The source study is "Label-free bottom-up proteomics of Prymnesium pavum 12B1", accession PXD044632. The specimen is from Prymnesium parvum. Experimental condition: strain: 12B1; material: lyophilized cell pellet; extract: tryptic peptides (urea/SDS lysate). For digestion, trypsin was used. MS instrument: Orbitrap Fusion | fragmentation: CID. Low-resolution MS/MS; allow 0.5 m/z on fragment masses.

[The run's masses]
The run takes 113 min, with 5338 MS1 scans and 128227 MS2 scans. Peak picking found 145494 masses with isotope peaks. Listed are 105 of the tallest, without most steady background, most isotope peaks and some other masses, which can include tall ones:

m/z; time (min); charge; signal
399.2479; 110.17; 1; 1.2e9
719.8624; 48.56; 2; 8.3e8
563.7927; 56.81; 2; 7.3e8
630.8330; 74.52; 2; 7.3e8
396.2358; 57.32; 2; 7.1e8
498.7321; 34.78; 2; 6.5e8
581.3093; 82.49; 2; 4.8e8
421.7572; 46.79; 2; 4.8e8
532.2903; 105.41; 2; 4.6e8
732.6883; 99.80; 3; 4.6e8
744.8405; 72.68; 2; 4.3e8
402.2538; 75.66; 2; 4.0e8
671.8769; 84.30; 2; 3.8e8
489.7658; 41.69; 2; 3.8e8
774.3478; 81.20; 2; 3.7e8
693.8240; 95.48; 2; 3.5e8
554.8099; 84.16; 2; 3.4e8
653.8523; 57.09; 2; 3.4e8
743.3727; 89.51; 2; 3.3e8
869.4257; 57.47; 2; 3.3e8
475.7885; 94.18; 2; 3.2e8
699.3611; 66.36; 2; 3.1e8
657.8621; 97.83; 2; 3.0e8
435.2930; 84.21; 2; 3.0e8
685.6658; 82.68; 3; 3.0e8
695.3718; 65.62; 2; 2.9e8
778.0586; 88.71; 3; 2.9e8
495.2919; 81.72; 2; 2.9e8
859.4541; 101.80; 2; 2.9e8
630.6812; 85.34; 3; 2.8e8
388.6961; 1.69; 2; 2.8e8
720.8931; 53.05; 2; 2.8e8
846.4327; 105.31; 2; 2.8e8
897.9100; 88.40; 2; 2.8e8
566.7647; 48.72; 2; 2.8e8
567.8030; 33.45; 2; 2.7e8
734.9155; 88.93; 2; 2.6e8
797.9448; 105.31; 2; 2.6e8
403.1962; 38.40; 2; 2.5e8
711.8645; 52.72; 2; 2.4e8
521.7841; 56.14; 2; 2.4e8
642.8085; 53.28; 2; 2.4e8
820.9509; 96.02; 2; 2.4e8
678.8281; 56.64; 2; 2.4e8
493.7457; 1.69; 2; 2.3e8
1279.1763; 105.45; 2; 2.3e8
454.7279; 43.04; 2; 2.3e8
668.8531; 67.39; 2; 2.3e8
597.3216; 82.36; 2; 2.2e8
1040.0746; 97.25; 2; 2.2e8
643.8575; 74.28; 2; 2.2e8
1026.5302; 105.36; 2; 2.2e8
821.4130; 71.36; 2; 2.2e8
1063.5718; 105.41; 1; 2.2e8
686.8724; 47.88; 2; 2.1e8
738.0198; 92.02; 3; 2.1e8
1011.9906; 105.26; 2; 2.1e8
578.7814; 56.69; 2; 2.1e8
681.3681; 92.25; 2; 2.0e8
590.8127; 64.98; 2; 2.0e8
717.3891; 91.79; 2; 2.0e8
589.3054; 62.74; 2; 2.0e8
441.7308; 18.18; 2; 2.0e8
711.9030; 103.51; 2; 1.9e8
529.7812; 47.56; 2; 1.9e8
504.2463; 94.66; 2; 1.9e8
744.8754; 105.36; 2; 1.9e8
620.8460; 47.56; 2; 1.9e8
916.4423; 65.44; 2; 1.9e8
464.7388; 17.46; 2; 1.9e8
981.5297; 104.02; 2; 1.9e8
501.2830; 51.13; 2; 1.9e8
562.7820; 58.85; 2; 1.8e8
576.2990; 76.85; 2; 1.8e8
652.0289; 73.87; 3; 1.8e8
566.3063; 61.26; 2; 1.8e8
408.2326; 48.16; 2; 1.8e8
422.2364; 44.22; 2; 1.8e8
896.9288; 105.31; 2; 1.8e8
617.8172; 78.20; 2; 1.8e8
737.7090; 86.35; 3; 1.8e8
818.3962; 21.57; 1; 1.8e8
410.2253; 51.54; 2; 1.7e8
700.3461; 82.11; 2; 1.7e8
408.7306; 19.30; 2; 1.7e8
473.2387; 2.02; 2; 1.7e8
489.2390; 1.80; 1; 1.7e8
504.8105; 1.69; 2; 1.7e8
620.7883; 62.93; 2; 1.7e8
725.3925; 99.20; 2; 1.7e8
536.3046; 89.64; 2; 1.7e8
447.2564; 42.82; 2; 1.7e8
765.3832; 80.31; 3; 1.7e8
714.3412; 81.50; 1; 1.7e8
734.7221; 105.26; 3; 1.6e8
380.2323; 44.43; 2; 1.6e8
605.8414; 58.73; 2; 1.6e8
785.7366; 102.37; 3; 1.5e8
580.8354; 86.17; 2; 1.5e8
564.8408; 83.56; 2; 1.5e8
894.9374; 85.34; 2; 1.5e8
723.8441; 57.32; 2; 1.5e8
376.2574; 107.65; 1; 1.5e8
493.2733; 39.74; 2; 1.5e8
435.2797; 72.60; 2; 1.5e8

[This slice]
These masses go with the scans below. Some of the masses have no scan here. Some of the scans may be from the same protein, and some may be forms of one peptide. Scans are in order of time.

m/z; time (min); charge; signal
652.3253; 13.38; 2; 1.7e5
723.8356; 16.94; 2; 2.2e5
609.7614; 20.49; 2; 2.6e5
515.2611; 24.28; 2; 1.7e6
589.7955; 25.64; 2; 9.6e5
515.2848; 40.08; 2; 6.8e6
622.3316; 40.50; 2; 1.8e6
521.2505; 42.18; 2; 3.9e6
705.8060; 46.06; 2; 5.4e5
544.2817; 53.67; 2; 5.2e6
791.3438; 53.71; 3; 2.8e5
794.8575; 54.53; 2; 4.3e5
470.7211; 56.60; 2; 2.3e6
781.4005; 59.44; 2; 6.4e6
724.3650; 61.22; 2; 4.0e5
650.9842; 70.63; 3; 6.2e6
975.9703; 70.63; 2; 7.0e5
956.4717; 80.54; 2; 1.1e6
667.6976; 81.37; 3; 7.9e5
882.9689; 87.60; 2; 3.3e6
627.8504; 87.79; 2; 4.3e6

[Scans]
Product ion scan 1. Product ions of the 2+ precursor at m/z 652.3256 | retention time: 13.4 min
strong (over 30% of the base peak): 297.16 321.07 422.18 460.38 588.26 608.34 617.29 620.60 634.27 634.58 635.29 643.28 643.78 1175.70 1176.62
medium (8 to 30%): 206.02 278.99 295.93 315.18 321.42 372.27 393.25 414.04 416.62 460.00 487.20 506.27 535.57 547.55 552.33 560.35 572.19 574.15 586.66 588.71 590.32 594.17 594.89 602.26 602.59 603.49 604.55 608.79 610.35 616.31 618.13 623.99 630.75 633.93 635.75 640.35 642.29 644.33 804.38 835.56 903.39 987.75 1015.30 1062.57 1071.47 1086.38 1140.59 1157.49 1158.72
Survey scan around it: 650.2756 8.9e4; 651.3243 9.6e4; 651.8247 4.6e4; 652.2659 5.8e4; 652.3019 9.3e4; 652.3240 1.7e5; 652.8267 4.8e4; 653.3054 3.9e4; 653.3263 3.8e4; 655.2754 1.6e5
Match: KNEQSDAELAAK, fairly high, 95%
Fragment assignments:
mz,ion
372.27,b3
588.26,y11^2
602.26,y6
643.28,precursor-18^2
804.38,y8
1015.30,b9
1086.38,b10
1157.49,b11
1175.70,y11

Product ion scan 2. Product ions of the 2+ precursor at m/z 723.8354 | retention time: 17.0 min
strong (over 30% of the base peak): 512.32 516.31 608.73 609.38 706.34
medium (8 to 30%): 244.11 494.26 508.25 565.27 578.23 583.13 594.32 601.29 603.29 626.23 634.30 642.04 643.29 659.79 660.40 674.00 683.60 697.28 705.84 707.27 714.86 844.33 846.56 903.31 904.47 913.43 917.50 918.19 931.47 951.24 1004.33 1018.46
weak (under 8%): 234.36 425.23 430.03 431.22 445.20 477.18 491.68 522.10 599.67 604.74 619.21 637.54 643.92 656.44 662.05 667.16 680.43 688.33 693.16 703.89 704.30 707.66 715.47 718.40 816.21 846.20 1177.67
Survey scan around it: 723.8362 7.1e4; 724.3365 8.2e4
Match: ETPTTAQDSPANSK, high, 99%
Fragment assignments:
mz,ion
512.32,b5-18
516.31,y5
601.29,b6
603.29,y6
608.73,y12^2
659.79,y13^2
714.86,precursor-18^2
718.40,y7
844.33,b8
913.43,b9-18
917.50,y9
931.47,b9
1018.46,y10

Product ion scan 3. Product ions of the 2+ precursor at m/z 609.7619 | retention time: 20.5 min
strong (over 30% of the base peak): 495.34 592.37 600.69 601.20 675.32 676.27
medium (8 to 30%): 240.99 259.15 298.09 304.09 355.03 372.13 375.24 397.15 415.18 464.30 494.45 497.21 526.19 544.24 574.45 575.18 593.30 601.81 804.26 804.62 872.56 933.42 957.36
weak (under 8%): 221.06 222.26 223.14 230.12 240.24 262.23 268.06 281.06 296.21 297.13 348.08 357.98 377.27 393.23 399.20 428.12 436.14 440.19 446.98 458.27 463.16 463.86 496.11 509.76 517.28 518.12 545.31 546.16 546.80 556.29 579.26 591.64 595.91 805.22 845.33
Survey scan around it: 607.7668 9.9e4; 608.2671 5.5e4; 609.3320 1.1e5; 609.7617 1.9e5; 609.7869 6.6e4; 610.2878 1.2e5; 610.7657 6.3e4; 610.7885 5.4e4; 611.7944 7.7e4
Match: EGVEEPNSDSR, high, 99%
Fragment assignments:
mz,ion
262.23,y2
268.06,b3-18
377.27,y3
397.15,b4-18
415.18,b4
464.30,y4
526.19,b5-18
544.24,b5
601.20,precursor-18^2
675.32,y6
676.27,y6+i
804.26,y7
933.42,y8
957.36,b9

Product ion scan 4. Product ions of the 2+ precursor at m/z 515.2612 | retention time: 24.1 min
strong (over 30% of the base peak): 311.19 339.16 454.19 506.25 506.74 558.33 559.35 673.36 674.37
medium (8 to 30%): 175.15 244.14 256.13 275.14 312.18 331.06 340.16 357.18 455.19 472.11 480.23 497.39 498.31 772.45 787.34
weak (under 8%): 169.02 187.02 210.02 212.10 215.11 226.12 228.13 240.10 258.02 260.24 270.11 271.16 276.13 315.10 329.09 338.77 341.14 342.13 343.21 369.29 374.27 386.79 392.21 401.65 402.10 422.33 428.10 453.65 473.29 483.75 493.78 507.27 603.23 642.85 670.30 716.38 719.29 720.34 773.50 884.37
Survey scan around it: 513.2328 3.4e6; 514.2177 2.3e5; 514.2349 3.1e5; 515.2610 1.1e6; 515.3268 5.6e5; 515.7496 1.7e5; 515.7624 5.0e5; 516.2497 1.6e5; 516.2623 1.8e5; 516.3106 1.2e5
Match: EGAVDPSVGAK, high, 99%
Fragment assignments:
mz,ion
169.02,b2-18
187.02,b2
240.10,b3-18
258.02,b3
275.14,y3
329.09,a4
339.16,b4-18
357.18,b4
374.27,y4
454.19,b5-18
455.19,b5-18+i
472.11,b5
506.25,precursor-18^2
558.33,y6
559.35,y6+i
673.36,y7
674.37,y7+i
772.45,y8
773.50,y8+i

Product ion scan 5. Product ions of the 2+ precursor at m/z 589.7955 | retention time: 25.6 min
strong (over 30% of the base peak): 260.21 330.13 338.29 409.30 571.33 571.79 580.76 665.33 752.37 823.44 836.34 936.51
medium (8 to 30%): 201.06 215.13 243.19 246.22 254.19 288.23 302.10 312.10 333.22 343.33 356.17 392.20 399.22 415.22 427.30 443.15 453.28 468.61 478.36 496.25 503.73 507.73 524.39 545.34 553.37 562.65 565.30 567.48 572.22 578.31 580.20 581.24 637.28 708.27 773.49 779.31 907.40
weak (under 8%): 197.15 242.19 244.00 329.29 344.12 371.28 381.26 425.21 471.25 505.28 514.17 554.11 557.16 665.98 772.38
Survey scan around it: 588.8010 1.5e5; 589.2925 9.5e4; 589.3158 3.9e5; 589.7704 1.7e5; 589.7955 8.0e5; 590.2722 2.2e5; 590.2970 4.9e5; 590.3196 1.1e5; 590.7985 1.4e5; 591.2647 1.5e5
Match: EILASSGESSAK, high, 99%
Fragment assignments:
mz,ion
215.13,a2
243.19,b2
288.23,y3-17
333.22,y7^2
338.29,b3-18
356.17,b3
392.20,y4
399.22,a4
409.30,b4-18
427.30,b4
496.25,b5-18
578.31,y6
580.76,precursor-18^2
665.33,y7
752.37,y8
823.44,y9
936.51,y10

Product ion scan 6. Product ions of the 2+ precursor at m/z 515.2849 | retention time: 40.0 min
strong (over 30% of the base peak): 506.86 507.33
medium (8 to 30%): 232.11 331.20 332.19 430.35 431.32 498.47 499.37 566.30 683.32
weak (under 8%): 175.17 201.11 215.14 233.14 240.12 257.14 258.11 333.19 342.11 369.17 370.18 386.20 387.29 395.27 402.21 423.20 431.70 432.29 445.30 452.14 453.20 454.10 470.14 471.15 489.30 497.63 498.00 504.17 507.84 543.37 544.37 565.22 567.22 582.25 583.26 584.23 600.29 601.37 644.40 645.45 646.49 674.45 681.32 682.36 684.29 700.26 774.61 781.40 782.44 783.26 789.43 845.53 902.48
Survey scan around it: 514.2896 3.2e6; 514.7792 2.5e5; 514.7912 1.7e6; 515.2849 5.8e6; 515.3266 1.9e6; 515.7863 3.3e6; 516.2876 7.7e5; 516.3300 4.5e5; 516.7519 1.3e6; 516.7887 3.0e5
Match: QGAETIVVGR, high, 99%
Fragment assignments:
mz,ion
232.11,y2
331.20,y3
369.17,b4-17
430.35,y4
470.14,b5-17
543.37,y5
583.26,b6-17
644.40,y6
682.36,b7-17
781.40,b8-17

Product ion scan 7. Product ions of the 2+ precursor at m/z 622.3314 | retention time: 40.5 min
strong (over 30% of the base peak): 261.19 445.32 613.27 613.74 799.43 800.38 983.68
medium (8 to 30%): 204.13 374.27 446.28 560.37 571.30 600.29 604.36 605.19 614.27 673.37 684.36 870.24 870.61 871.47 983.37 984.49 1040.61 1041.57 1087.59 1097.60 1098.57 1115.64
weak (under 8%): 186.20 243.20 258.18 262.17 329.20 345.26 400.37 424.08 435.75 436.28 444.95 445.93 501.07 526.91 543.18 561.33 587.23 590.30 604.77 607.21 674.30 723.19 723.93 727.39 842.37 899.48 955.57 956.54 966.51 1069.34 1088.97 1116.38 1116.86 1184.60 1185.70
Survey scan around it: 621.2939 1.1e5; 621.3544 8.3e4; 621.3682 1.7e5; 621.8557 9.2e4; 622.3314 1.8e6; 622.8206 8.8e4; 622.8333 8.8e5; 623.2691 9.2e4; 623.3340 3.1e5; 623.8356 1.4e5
Match: RTSPELDALGGK, high, 99%
Fragment assignments:
mz,ion
186.20,y2-18
204.13,y2
243.20,y3-18
258.18,b2
261.19,y3
345.26,b3
374.27,y4
445.32,y5
560.37,y6
561.33,y6+i
571.30,b5
613.74,precursor-18^2
673.37,y7
674.30,y7+i
684.36,b6
799.43,b7
800.38,b7+i
899.48,y9
955.57,a9
966.51,b9-17
983.68,b9
984.49,b9+i
1040.61,b10
1041.57,b10+i
1087.59,y11
1097.60,b11
1098.57,b11+i

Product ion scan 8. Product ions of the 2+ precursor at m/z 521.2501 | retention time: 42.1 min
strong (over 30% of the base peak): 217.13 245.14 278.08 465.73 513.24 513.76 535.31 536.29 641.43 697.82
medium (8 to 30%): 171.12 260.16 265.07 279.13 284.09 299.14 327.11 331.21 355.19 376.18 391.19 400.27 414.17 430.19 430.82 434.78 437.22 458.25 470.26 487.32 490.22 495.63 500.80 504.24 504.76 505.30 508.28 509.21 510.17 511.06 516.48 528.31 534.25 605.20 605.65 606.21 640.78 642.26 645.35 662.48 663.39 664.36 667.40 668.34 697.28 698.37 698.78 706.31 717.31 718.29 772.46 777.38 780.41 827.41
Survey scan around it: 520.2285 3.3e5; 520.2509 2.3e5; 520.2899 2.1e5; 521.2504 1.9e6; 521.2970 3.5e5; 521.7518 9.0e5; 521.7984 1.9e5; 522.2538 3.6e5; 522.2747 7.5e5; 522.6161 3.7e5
Match: unknown

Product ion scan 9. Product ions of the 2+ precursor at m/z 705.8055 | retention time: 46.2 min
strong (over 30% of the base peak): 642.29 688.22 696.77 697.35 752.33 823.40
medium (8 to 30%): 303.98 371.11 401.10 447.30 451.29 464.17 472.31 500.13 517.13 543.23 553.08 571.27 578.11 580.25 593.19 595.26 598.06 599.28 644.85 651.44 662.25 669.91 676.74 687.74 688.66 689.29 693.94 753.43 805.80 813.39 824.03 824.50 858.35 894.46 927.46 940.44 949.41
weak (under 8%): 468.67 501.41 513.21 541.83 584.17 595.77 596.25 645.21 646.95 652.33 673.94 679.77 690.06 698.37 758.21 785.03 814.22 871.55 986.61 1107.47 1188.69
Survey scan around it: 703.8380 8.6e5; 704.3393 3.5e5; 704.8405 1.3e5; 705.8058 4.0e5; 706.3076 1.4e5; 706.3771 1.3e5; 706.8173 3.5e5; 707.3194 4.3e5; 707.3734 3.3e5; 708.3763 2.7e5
Match: QSGDEAATAEFER, high, 99%
Fragment assignments:
mz,ion
371.11,b4-17
451.29,y3
500.13,b5-17
517.13,b5
571.27,b6-17
580.25,y4
651.44,y5
652.33,y5+i
696.77,precursor-18^2
752.33,y6
753.43,y6+i
813.39,b9-18
823.40,y7
894.46,y8
1107.47,b11

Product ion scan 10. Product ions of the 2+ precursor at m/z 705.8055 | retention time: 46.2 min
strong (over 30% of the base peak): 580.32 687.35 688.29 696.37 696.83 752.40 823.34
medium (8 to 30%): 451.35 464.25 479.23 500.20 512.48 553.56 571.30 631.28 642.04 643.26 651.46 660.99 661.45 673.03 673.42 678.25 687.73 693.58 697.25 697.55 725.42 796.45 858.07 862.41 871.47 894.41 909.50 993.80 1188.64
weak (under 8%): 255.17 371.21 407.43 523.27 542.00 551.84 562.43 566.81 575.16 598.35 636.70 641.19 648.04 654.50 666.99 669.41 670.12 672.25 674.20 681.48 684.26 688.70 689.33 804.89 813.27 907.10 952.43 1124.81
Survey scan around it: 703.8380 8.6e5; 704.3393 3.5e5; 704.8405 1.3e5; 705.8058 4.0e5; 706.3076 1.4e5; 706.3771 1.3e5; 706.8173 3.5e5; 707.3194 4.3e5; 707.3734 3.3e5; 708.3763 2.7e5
Same precursor as scan 9 and at about the same time. Recurring here: scan 9's y3, y4, y5, y6, y7 and y8.
Match: QSGDEAATAEFER, high, 99%
Fragment assignments:
mz,ion
255.17,b3-18
371.21,b4-17
451.35,y3
500.20,b5-17
512.48,y9^2
562.43,y4-18
571.30,b6-17
580.32,y4
598.35,y11^2
631.28,a7
641.19,b7-18
642.04,y12^2
651.46,y5
696.83,precursor-18^2
752.40,y6
813.27,b9-18
823.34,y7
894.41,y8

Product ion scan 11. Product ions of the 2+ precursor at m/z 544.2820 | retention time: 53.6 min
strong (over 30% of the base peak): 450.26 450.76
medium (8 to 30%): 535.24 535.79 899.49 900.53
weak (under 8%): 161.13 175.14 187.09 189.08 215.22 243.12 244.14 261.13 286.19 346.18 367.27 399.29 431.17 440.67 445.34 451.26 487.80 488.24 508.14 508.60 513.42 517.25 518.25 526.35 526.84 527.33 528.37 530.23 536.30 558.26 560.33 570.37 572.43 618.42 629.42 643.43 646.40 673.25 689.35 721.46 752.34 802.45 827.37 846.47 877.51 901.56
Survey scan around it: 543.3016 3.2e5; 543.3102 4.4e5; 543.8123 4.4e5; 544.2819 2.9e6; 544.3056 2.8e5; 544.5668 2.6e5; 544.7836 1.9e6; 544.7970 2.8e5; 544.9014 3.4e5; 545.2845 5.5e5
Compared with scan 7, this peptide measures about 156.10 Da lighter. Shared peaks include that scan's y3, y6 and y9. Moved by the same mass: that scan's b3 to 189.08 (b2 here), b6 to 528.37 (b5 here).
Match: TSPELDALGGK, high, 99%
Fragment assignments:
mz,ion
189.08,b2
244.14,y3-17
261.13,y3
450.26,y9^2
528.37,b5
535.24,precursor-18^2
560.33,y6
802.45,y8
899.49,y9
900.53,y9+i

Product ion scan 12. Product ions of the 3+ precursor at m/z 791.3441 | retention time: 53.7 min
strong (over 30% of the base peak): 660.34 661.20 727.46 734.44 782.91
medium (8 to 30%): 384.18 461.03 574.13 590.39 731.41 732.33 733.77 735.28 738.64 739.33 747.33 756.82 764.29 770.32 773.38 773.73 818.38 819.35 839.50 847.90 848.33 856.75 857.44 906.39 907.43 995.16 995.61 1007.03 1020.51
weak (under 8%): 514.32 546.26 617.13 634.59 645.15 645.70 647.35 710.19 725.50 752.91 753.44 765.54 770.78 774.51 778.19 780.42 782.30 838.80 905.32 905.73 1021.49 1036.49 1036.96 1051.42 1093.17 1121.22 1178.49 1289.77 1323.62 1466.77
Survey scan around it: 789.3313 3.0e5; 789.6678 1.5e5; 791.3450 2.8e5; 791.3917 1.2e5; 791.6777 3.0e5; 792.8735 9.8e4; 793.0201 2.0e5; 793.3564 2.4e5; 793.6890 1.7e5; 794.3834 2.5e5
Match: [+42.0106]-MKPAEHSLEEGTDSSAPSDEGR, fairly high, 90%
Fragment assignments:
mz,ion
546.26,y5-17
660.34,y6
661.20,y6+i
725.50,b13-18^2
731.41,y7
732.33,y7+i
733.77,y21^3 or b21^3
734.44,b13^2
778.19,b14^2
818.38,y8
819.35,y8+i
847.90,b16-18^2
856.75,b16^2
1020.51,y10
1021.49,y10+i
1178.49,y12

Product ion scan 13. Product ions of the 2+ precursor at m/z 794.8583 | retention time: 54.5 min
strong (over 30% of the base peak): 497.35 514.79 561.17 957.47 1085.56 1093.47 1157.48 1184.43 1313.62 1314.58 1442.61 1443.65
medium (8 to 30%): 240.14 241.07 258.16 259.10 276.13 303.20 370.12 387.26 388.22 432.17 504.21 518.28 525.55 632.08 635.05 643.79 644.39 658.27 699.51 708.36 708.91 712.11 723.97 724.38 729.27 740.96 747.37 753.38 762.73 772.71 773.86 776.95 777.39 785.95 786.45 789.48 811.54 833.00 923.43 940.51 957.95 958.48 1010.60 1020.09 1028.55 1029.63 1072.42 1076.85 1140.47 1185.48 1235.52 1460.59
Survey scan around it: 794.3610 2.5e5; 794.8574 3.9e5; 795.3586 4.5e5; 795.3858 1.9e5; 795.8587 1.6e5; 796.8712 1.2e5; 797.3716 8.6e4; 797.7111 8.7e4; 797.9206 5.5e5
Match: [+42.0106]-MEEEAPAREVEEK, high, 99%
Fragment assignments:
mz,ion
258.16,y2-18
259.10,y2-17
276.13,y2
303.20,b2
432.17,b3
504.21,y4
514.79,y9^2
561.17,b4
632.08,b5
643.79,y11^2
708.36,y12^2
729.27,b6
785.95,precursor-18^2
789.48,y6
940.51,y8-17
957.47,y8
1028.55,y9
1029.63,y9+i
1085.56,b9
1157.48,y10
1184.43,b10
1313.62,b11
1314.58,b11+i
1442.61,b12
1443.65,b12+i

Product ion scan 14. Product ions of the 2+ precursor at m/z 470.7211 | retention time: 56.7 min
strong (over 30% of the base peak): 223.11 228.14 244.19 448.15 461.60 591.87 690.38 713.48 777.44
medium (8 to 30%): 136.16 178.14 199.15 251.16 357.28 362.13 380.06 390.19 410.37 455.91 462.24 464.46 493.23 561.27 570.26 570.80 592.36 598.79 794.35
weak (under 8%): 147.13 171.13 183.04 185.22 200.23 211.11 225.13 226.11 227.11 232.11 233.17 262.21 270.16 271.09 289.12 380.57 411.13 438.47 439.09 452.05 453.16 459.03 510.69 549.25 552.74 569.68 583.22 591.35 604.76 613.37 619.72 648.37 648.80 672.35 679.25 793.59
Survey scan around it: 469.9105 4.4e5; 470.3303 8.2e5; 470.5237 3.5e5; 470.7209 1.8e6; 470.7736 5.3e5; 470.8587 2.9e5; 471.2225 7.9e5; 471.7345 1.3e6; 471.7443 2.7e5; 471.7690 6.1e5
Match: YSEIWDK, high, 99%
Fragment assignments:
mz,ion
147.13,y1
223.11,a2
233.17,b2-18
251.16,b2
262.21,y2
362.13,b3-18
380.06,b3
448.15,y3
461.60,precursor-18^2
493.23,b4
561.27,y4
672.35,y5-18
679.25,b5
690.38,y5
777.44,y6
794.35,b6

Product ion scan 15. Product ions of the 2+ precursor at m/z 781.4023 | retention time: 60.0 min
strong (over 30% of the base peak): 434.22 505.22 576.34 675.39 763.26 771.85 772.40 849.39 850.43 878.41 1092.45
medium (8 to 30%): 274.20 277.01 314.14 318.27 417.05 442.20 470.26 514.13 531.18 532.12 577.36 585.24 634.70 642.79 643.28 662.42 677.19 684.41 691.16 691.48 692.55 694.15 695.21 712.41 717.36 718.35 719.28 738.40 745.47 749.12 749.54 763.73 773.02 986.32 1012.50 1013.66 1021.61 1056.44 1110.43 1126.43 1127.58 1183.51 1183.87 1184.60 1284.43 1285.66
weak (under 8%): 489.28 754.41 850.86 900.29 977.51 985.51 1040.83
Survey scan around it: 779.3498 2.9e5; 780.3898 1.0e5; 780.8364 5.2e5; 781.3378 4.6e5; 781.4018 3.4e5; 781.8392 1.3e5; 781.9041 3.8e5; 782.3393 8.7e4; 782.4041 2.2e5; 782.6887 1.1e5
Match: VITGVDVTDSASVNGK, high, 98%
Fragment assignments:
mz,ion
314.14,b3
318.27,y3
442.20,a5
470.26,b5
489.28,y10^2
585.24,b6
662.42,y7
675.39,y14^2
684.41,b7
772.40,precursor-18^2
878.41,y9
900.29,b9
977.51,y10
1092.45,y11

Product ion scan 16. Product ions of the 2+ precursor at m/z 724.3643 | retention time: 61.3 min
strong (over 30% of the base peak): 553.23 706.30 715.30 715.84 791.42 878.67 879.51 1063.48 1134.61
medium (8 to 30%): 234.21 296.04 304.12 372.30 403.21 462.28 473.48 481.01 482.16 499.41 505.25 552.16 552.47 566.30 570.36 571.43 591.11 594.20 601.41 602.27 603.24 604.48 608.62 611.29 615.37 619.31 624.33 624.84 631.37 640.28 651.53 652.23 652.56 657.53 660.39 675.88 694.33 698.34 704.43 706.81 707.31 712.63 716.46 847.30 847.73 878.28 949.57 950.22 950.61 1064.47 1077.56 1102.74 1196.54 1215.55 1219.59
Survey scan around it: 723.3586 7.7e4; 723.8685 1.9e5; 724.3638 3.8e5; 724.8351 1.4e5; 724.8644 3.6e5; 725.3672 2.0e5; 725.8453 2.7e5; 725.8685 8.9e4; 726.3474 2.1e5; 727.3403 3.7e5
Match: EAIANASSLEEVSK, high, 99%
Fragment assignments:
mz,ion
234.21,y2
462.28,y4
499.41,b5
553.23,b6-17
570.36,b6
624.33,y12^2
640.28,b7-17
704.43,y6
715.84,precursor-18^2
791.42,y7
878.67,y8
949.57,y9
1063.48,y10
1064.47,y10+i
1134.61,y11
1196.54,b12-18

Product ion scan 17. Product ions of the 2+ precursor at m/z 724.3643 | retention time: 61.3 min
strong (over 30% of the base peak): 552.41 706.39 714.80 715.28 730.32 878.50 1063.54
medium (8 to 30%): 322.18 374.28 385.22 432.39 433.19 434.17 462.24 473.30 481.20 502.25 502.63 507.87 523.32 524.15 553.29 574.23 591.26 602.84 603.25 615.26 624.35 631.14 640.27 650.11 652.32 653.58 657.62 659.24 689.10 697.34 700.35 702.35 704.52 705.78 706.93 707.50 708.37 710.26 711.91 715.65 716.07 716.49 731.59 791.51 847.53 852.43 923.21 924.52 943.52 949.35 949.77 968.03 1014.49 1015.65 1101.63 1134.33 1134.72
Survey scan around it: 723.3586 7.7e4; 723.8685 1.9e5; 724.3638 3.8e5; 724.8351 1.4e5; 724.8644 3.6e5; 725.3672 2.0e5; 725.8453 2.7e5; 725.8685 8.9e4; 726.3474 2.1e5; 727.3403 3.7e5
The same precursor as scan 16 and at about the same time. Shared peaks include that scan's y4, y6, y7, y8, y9, y10, y11 and y12^2.
Match: EAIANASSLEEVSK, high, 99%
Fragment assignments:
mz,ion
385.22,b4
462.24,y4
481.20,b5-18
552.41,b6-18
591.26,y5
624.35,y12^2
640.27,b7-17
704.52,y6
715.28,precursor-18^2
791.51,y7
878.50,y8
949.35,y9
1063.54,y10
1134.72,y11

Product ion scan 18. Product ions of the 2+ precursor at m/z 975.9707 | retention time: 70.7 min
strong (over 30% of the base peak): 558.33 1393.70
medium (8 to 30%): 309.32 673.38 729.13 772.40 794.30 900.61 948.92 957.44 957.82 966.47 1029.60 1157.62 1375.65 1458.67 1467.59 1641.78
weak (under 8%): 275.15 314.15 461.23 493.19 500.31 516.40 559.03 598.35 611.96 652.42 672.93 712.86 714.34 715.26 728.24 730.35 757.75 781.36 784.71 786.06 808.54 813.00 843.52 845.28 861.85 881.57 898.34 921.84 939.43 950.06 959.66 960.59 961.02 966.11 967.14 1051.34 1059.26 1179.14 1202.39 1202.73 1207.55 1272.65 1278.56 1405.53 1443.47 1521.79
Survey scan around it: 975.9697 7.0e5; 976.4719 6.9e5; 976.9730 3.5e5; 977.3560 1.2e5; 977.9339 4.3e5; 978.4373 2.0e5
Relative to scan 4, this peptide measures about 921.42 Da heavier. Recurring here: scan 4's y3, y6, y7 and y8. Shifted by that mass: scan 4's b4 to 1278.56 (b11 here), b5 to 1393.70 (b12 here).
Match: YSEIWDKEGAVDPSVGAK, high, 99%
Fragment assignments:
mz,ion
275.15,y3
461.23,y5
493.19,b4
558.33,y6
673.38,y7
772.40,y8
794.30,b6
843.52,y9
900.61,y10
1029.60,y11
1051.34,b8
1157.62,y12
1272.65,y13
1278.56,b11
1375.65,b12-18
1393.70,b12
1458.67,y14

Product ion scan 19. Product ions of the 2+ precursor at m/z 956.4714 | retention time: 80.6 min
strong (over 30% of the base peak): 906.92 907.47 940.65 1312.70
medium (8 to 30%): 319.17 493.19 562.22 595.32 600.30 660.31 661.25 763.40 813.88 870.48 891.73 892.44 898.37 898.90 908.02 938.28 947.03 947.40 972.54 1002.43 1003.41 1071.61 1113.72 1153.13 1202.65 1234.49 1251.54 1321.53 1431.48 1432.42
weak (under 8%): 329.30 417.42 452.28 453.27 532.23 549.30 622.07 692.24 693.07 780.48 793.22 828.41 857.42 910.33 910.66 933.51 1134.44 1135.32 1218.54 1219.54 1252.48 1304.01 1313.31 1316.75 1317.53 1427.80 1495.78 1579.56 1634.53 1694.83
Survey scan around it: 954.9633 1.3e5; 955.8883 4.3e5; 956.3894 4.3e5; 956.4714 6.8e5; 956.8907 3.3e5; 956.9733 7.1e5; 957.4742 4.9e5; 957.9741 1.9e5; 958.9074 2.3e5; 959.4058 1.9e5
Match: VAEANDPGSMPDVLVAQAK, fairly high, 90%
Fragment assignments:
mz,ion
329.30,y3-17
417.42,y4
600.30,b6
906.92,y18^2
940.65,y9
947.40,precursor-18^2
972.54,b10
1071.61,y10
1312.70,y13
1427.80,y14
1495.78,b15
1694.83,b17

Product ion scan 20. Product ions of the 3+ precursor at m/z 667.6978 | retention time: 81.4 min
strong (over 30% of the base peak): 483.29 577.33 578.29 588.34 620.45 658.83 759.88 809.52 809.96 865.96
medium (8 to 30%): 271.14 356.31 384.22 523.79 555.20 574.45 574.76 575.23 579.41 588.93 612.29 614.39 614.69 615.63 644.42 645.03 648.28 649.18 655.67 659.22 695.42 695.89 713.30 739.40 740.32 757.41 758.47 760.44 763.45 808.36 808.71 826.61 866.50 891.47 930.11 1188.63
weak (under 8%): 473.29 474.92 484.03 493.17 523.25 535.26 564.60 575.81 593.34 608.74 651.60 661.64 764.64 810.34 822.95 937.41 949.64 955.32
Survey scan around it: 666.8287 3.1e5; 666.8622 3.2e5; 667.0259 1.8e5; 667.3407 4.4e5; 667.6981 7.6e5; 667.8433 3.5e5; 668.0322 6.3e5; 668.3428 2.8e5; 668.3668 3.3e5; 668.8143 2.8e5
Match: AAQIVETLEPTEAKPYLK, high, 99%
Fragment assignments:
mz,ion
271.14,b3
384.22,b4
483.29,b5
523.79,y9^2
577.33,b11^2
588.34,y10^2
612.29,b6
620.45,y16^3
645.03,y11^2
648.28,y5
695.42,y12^2 or b7-18
713.30,b7
759.88,y13^2
808.36,b8-18
809.52,y14^2
826.61,b8
865.96,y15^2
930.11,y16^2
937.41,b9-18
949.64,y8
955.32,b9

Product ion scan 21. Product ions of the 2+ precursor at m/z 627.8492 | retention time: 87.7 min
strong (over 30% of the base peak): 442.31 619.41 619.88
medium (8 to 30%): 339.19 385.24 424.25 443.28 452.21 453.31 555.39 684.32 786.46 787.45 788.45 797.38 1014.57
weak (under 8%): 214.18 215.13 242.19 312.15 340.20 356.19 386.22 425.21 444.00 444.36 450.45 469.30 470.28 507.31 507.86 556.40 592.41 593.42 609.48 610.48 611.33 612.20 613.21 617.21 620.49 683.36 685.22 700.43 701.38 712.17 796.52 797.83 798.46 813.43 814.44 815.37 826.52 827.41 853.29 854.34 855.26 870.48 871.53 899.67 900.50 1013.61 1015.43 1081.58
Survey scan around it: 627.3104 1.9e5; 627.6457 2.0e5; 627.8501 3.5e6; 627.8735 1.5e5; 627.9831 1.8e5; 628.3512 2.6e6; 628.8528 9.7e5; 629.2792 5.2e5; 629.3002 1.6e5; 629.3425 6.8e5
Match: QINIC[+57.0215]ALGPLR, high, 99%
Fragment assignments:
mz,ion
214.18,a2
242.19,b2
339.19,b3-17
356.19,b3
385.24,y3
424.25,y4-18
442.31,y4
452.21,b4-17
469.30,b4
507.31,y9^2
555.39,y5
683.36,b6-17
786.46,y7
796.52,b7-17
813.43,b7
870.48,b8
1013.61,y9

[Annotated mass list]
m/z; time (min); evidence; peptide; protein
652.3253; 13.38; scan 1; KNEQSDAELAAK; UBC core domain-containing protein (A0AB34JMK8)
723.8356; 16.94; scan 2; ETPTTAQDSPANSK; UBC core domain-containing protein (A0AB34JMK8)
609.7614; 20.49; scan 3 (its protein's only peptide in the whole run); EGVEEPNSDSR; HELP domain-containing protein (A0AB34JRJ7) (rests on one peptide)
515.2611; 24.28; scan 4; EGAVDPSVGAK; Protochlorophyllide reductase (A0AB34IXR2)
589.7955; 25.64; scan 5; EILASSGESSAK; Intraflagellar transport protein 172 homolog (A0AB34J579)
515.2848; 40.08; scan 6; QGAETIVVGR; Protochlorophyllide reductase (A0AB34IXR2)
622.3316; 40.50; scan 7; RTSPELDALGGK; Protochlorophyllide reductase (A0AB34IXR2)
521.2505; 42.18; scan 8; no label; -
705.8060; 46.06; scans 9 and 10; QSGDEAATAEFER; Intraflagellar transport protein 172 homolog (A0AB34J579)
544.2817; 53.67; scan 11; TSPELDALGGK; Protochlorophyllide reductase (A0AB34IXR2)
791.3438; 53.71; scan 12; [+42.0106]-MKPAEHSLEEGTDSSAPSDEGR; Sodium/calcium exchanger membrane region domain-containing protein (A0AB34JCS2)
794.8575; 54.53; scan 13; [+42.0106]-MEEEAPAREVEEK; RRM domain-containing protein (A0AB34K9T2)
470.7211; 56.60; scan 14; YSEIWDK; Protochlorophyllide reductase (A0AB34IXR2)
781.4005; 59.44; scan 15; VITGVDVTDSASVNGK; Protochlorophyllide reductase (A0AB34IXR2)
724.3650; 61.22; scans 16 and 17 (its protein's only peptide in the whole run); EAIANASSLEEVSK; U2A'/phosphoprotein 32 family A C-terminal domain-containing protein (A0AB34JM51) (rests on one peptide)
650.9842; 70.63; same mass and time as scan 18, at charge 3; YSEIWDKEGAVDPSVGAK; Protochlorophyllide reductase (A0AB34IXR2)
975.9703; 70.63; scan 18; YSEIWDKEGAVDPSVGAK; Protochlorophyllide reductase (A0AB34IXR2)
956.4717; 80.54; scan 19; VAEANDPGSMPDVLVAQAK; Intraflagellar transport protein 172 homolog (A0AB34J579)
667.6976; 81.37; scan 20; AAQIVETLEPTEAKPYLK; Intraflagellar transport protein 172 homolog (A0AB34J579)
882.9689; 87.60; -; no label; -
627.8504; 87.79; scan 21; QINIC[+57.0215]ALGPLR; Protochlorophyllide reductase (A0AB34IXR2)

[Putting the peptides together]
- Scans 1 and 2: 2 peptides of UBC core domain-containing protein (AB1Y20_021561, A0AB34JMK8). These scans cover residues 136-149 and 218-229 of its 1551 residues.
- Scans 4, 6, 7, 11, 14, 15, 18 and 21: 8 peptides of Protochlorophyllide reductase (AB1Y20_007409, A0AB34IXR2). These scans cover residues 117-154, 191-201 and 282-299 of its 327 residues.
- Scans 5, 9, 10, 19 and 20: 4 peptides of Intraflagellar transport protein 172 homolog (AB1Y20_003923, A0AB34J579). These scans cover residues 903-920, 1194-1212, 1494-1505 and 1525-1537 of its 1713 residues.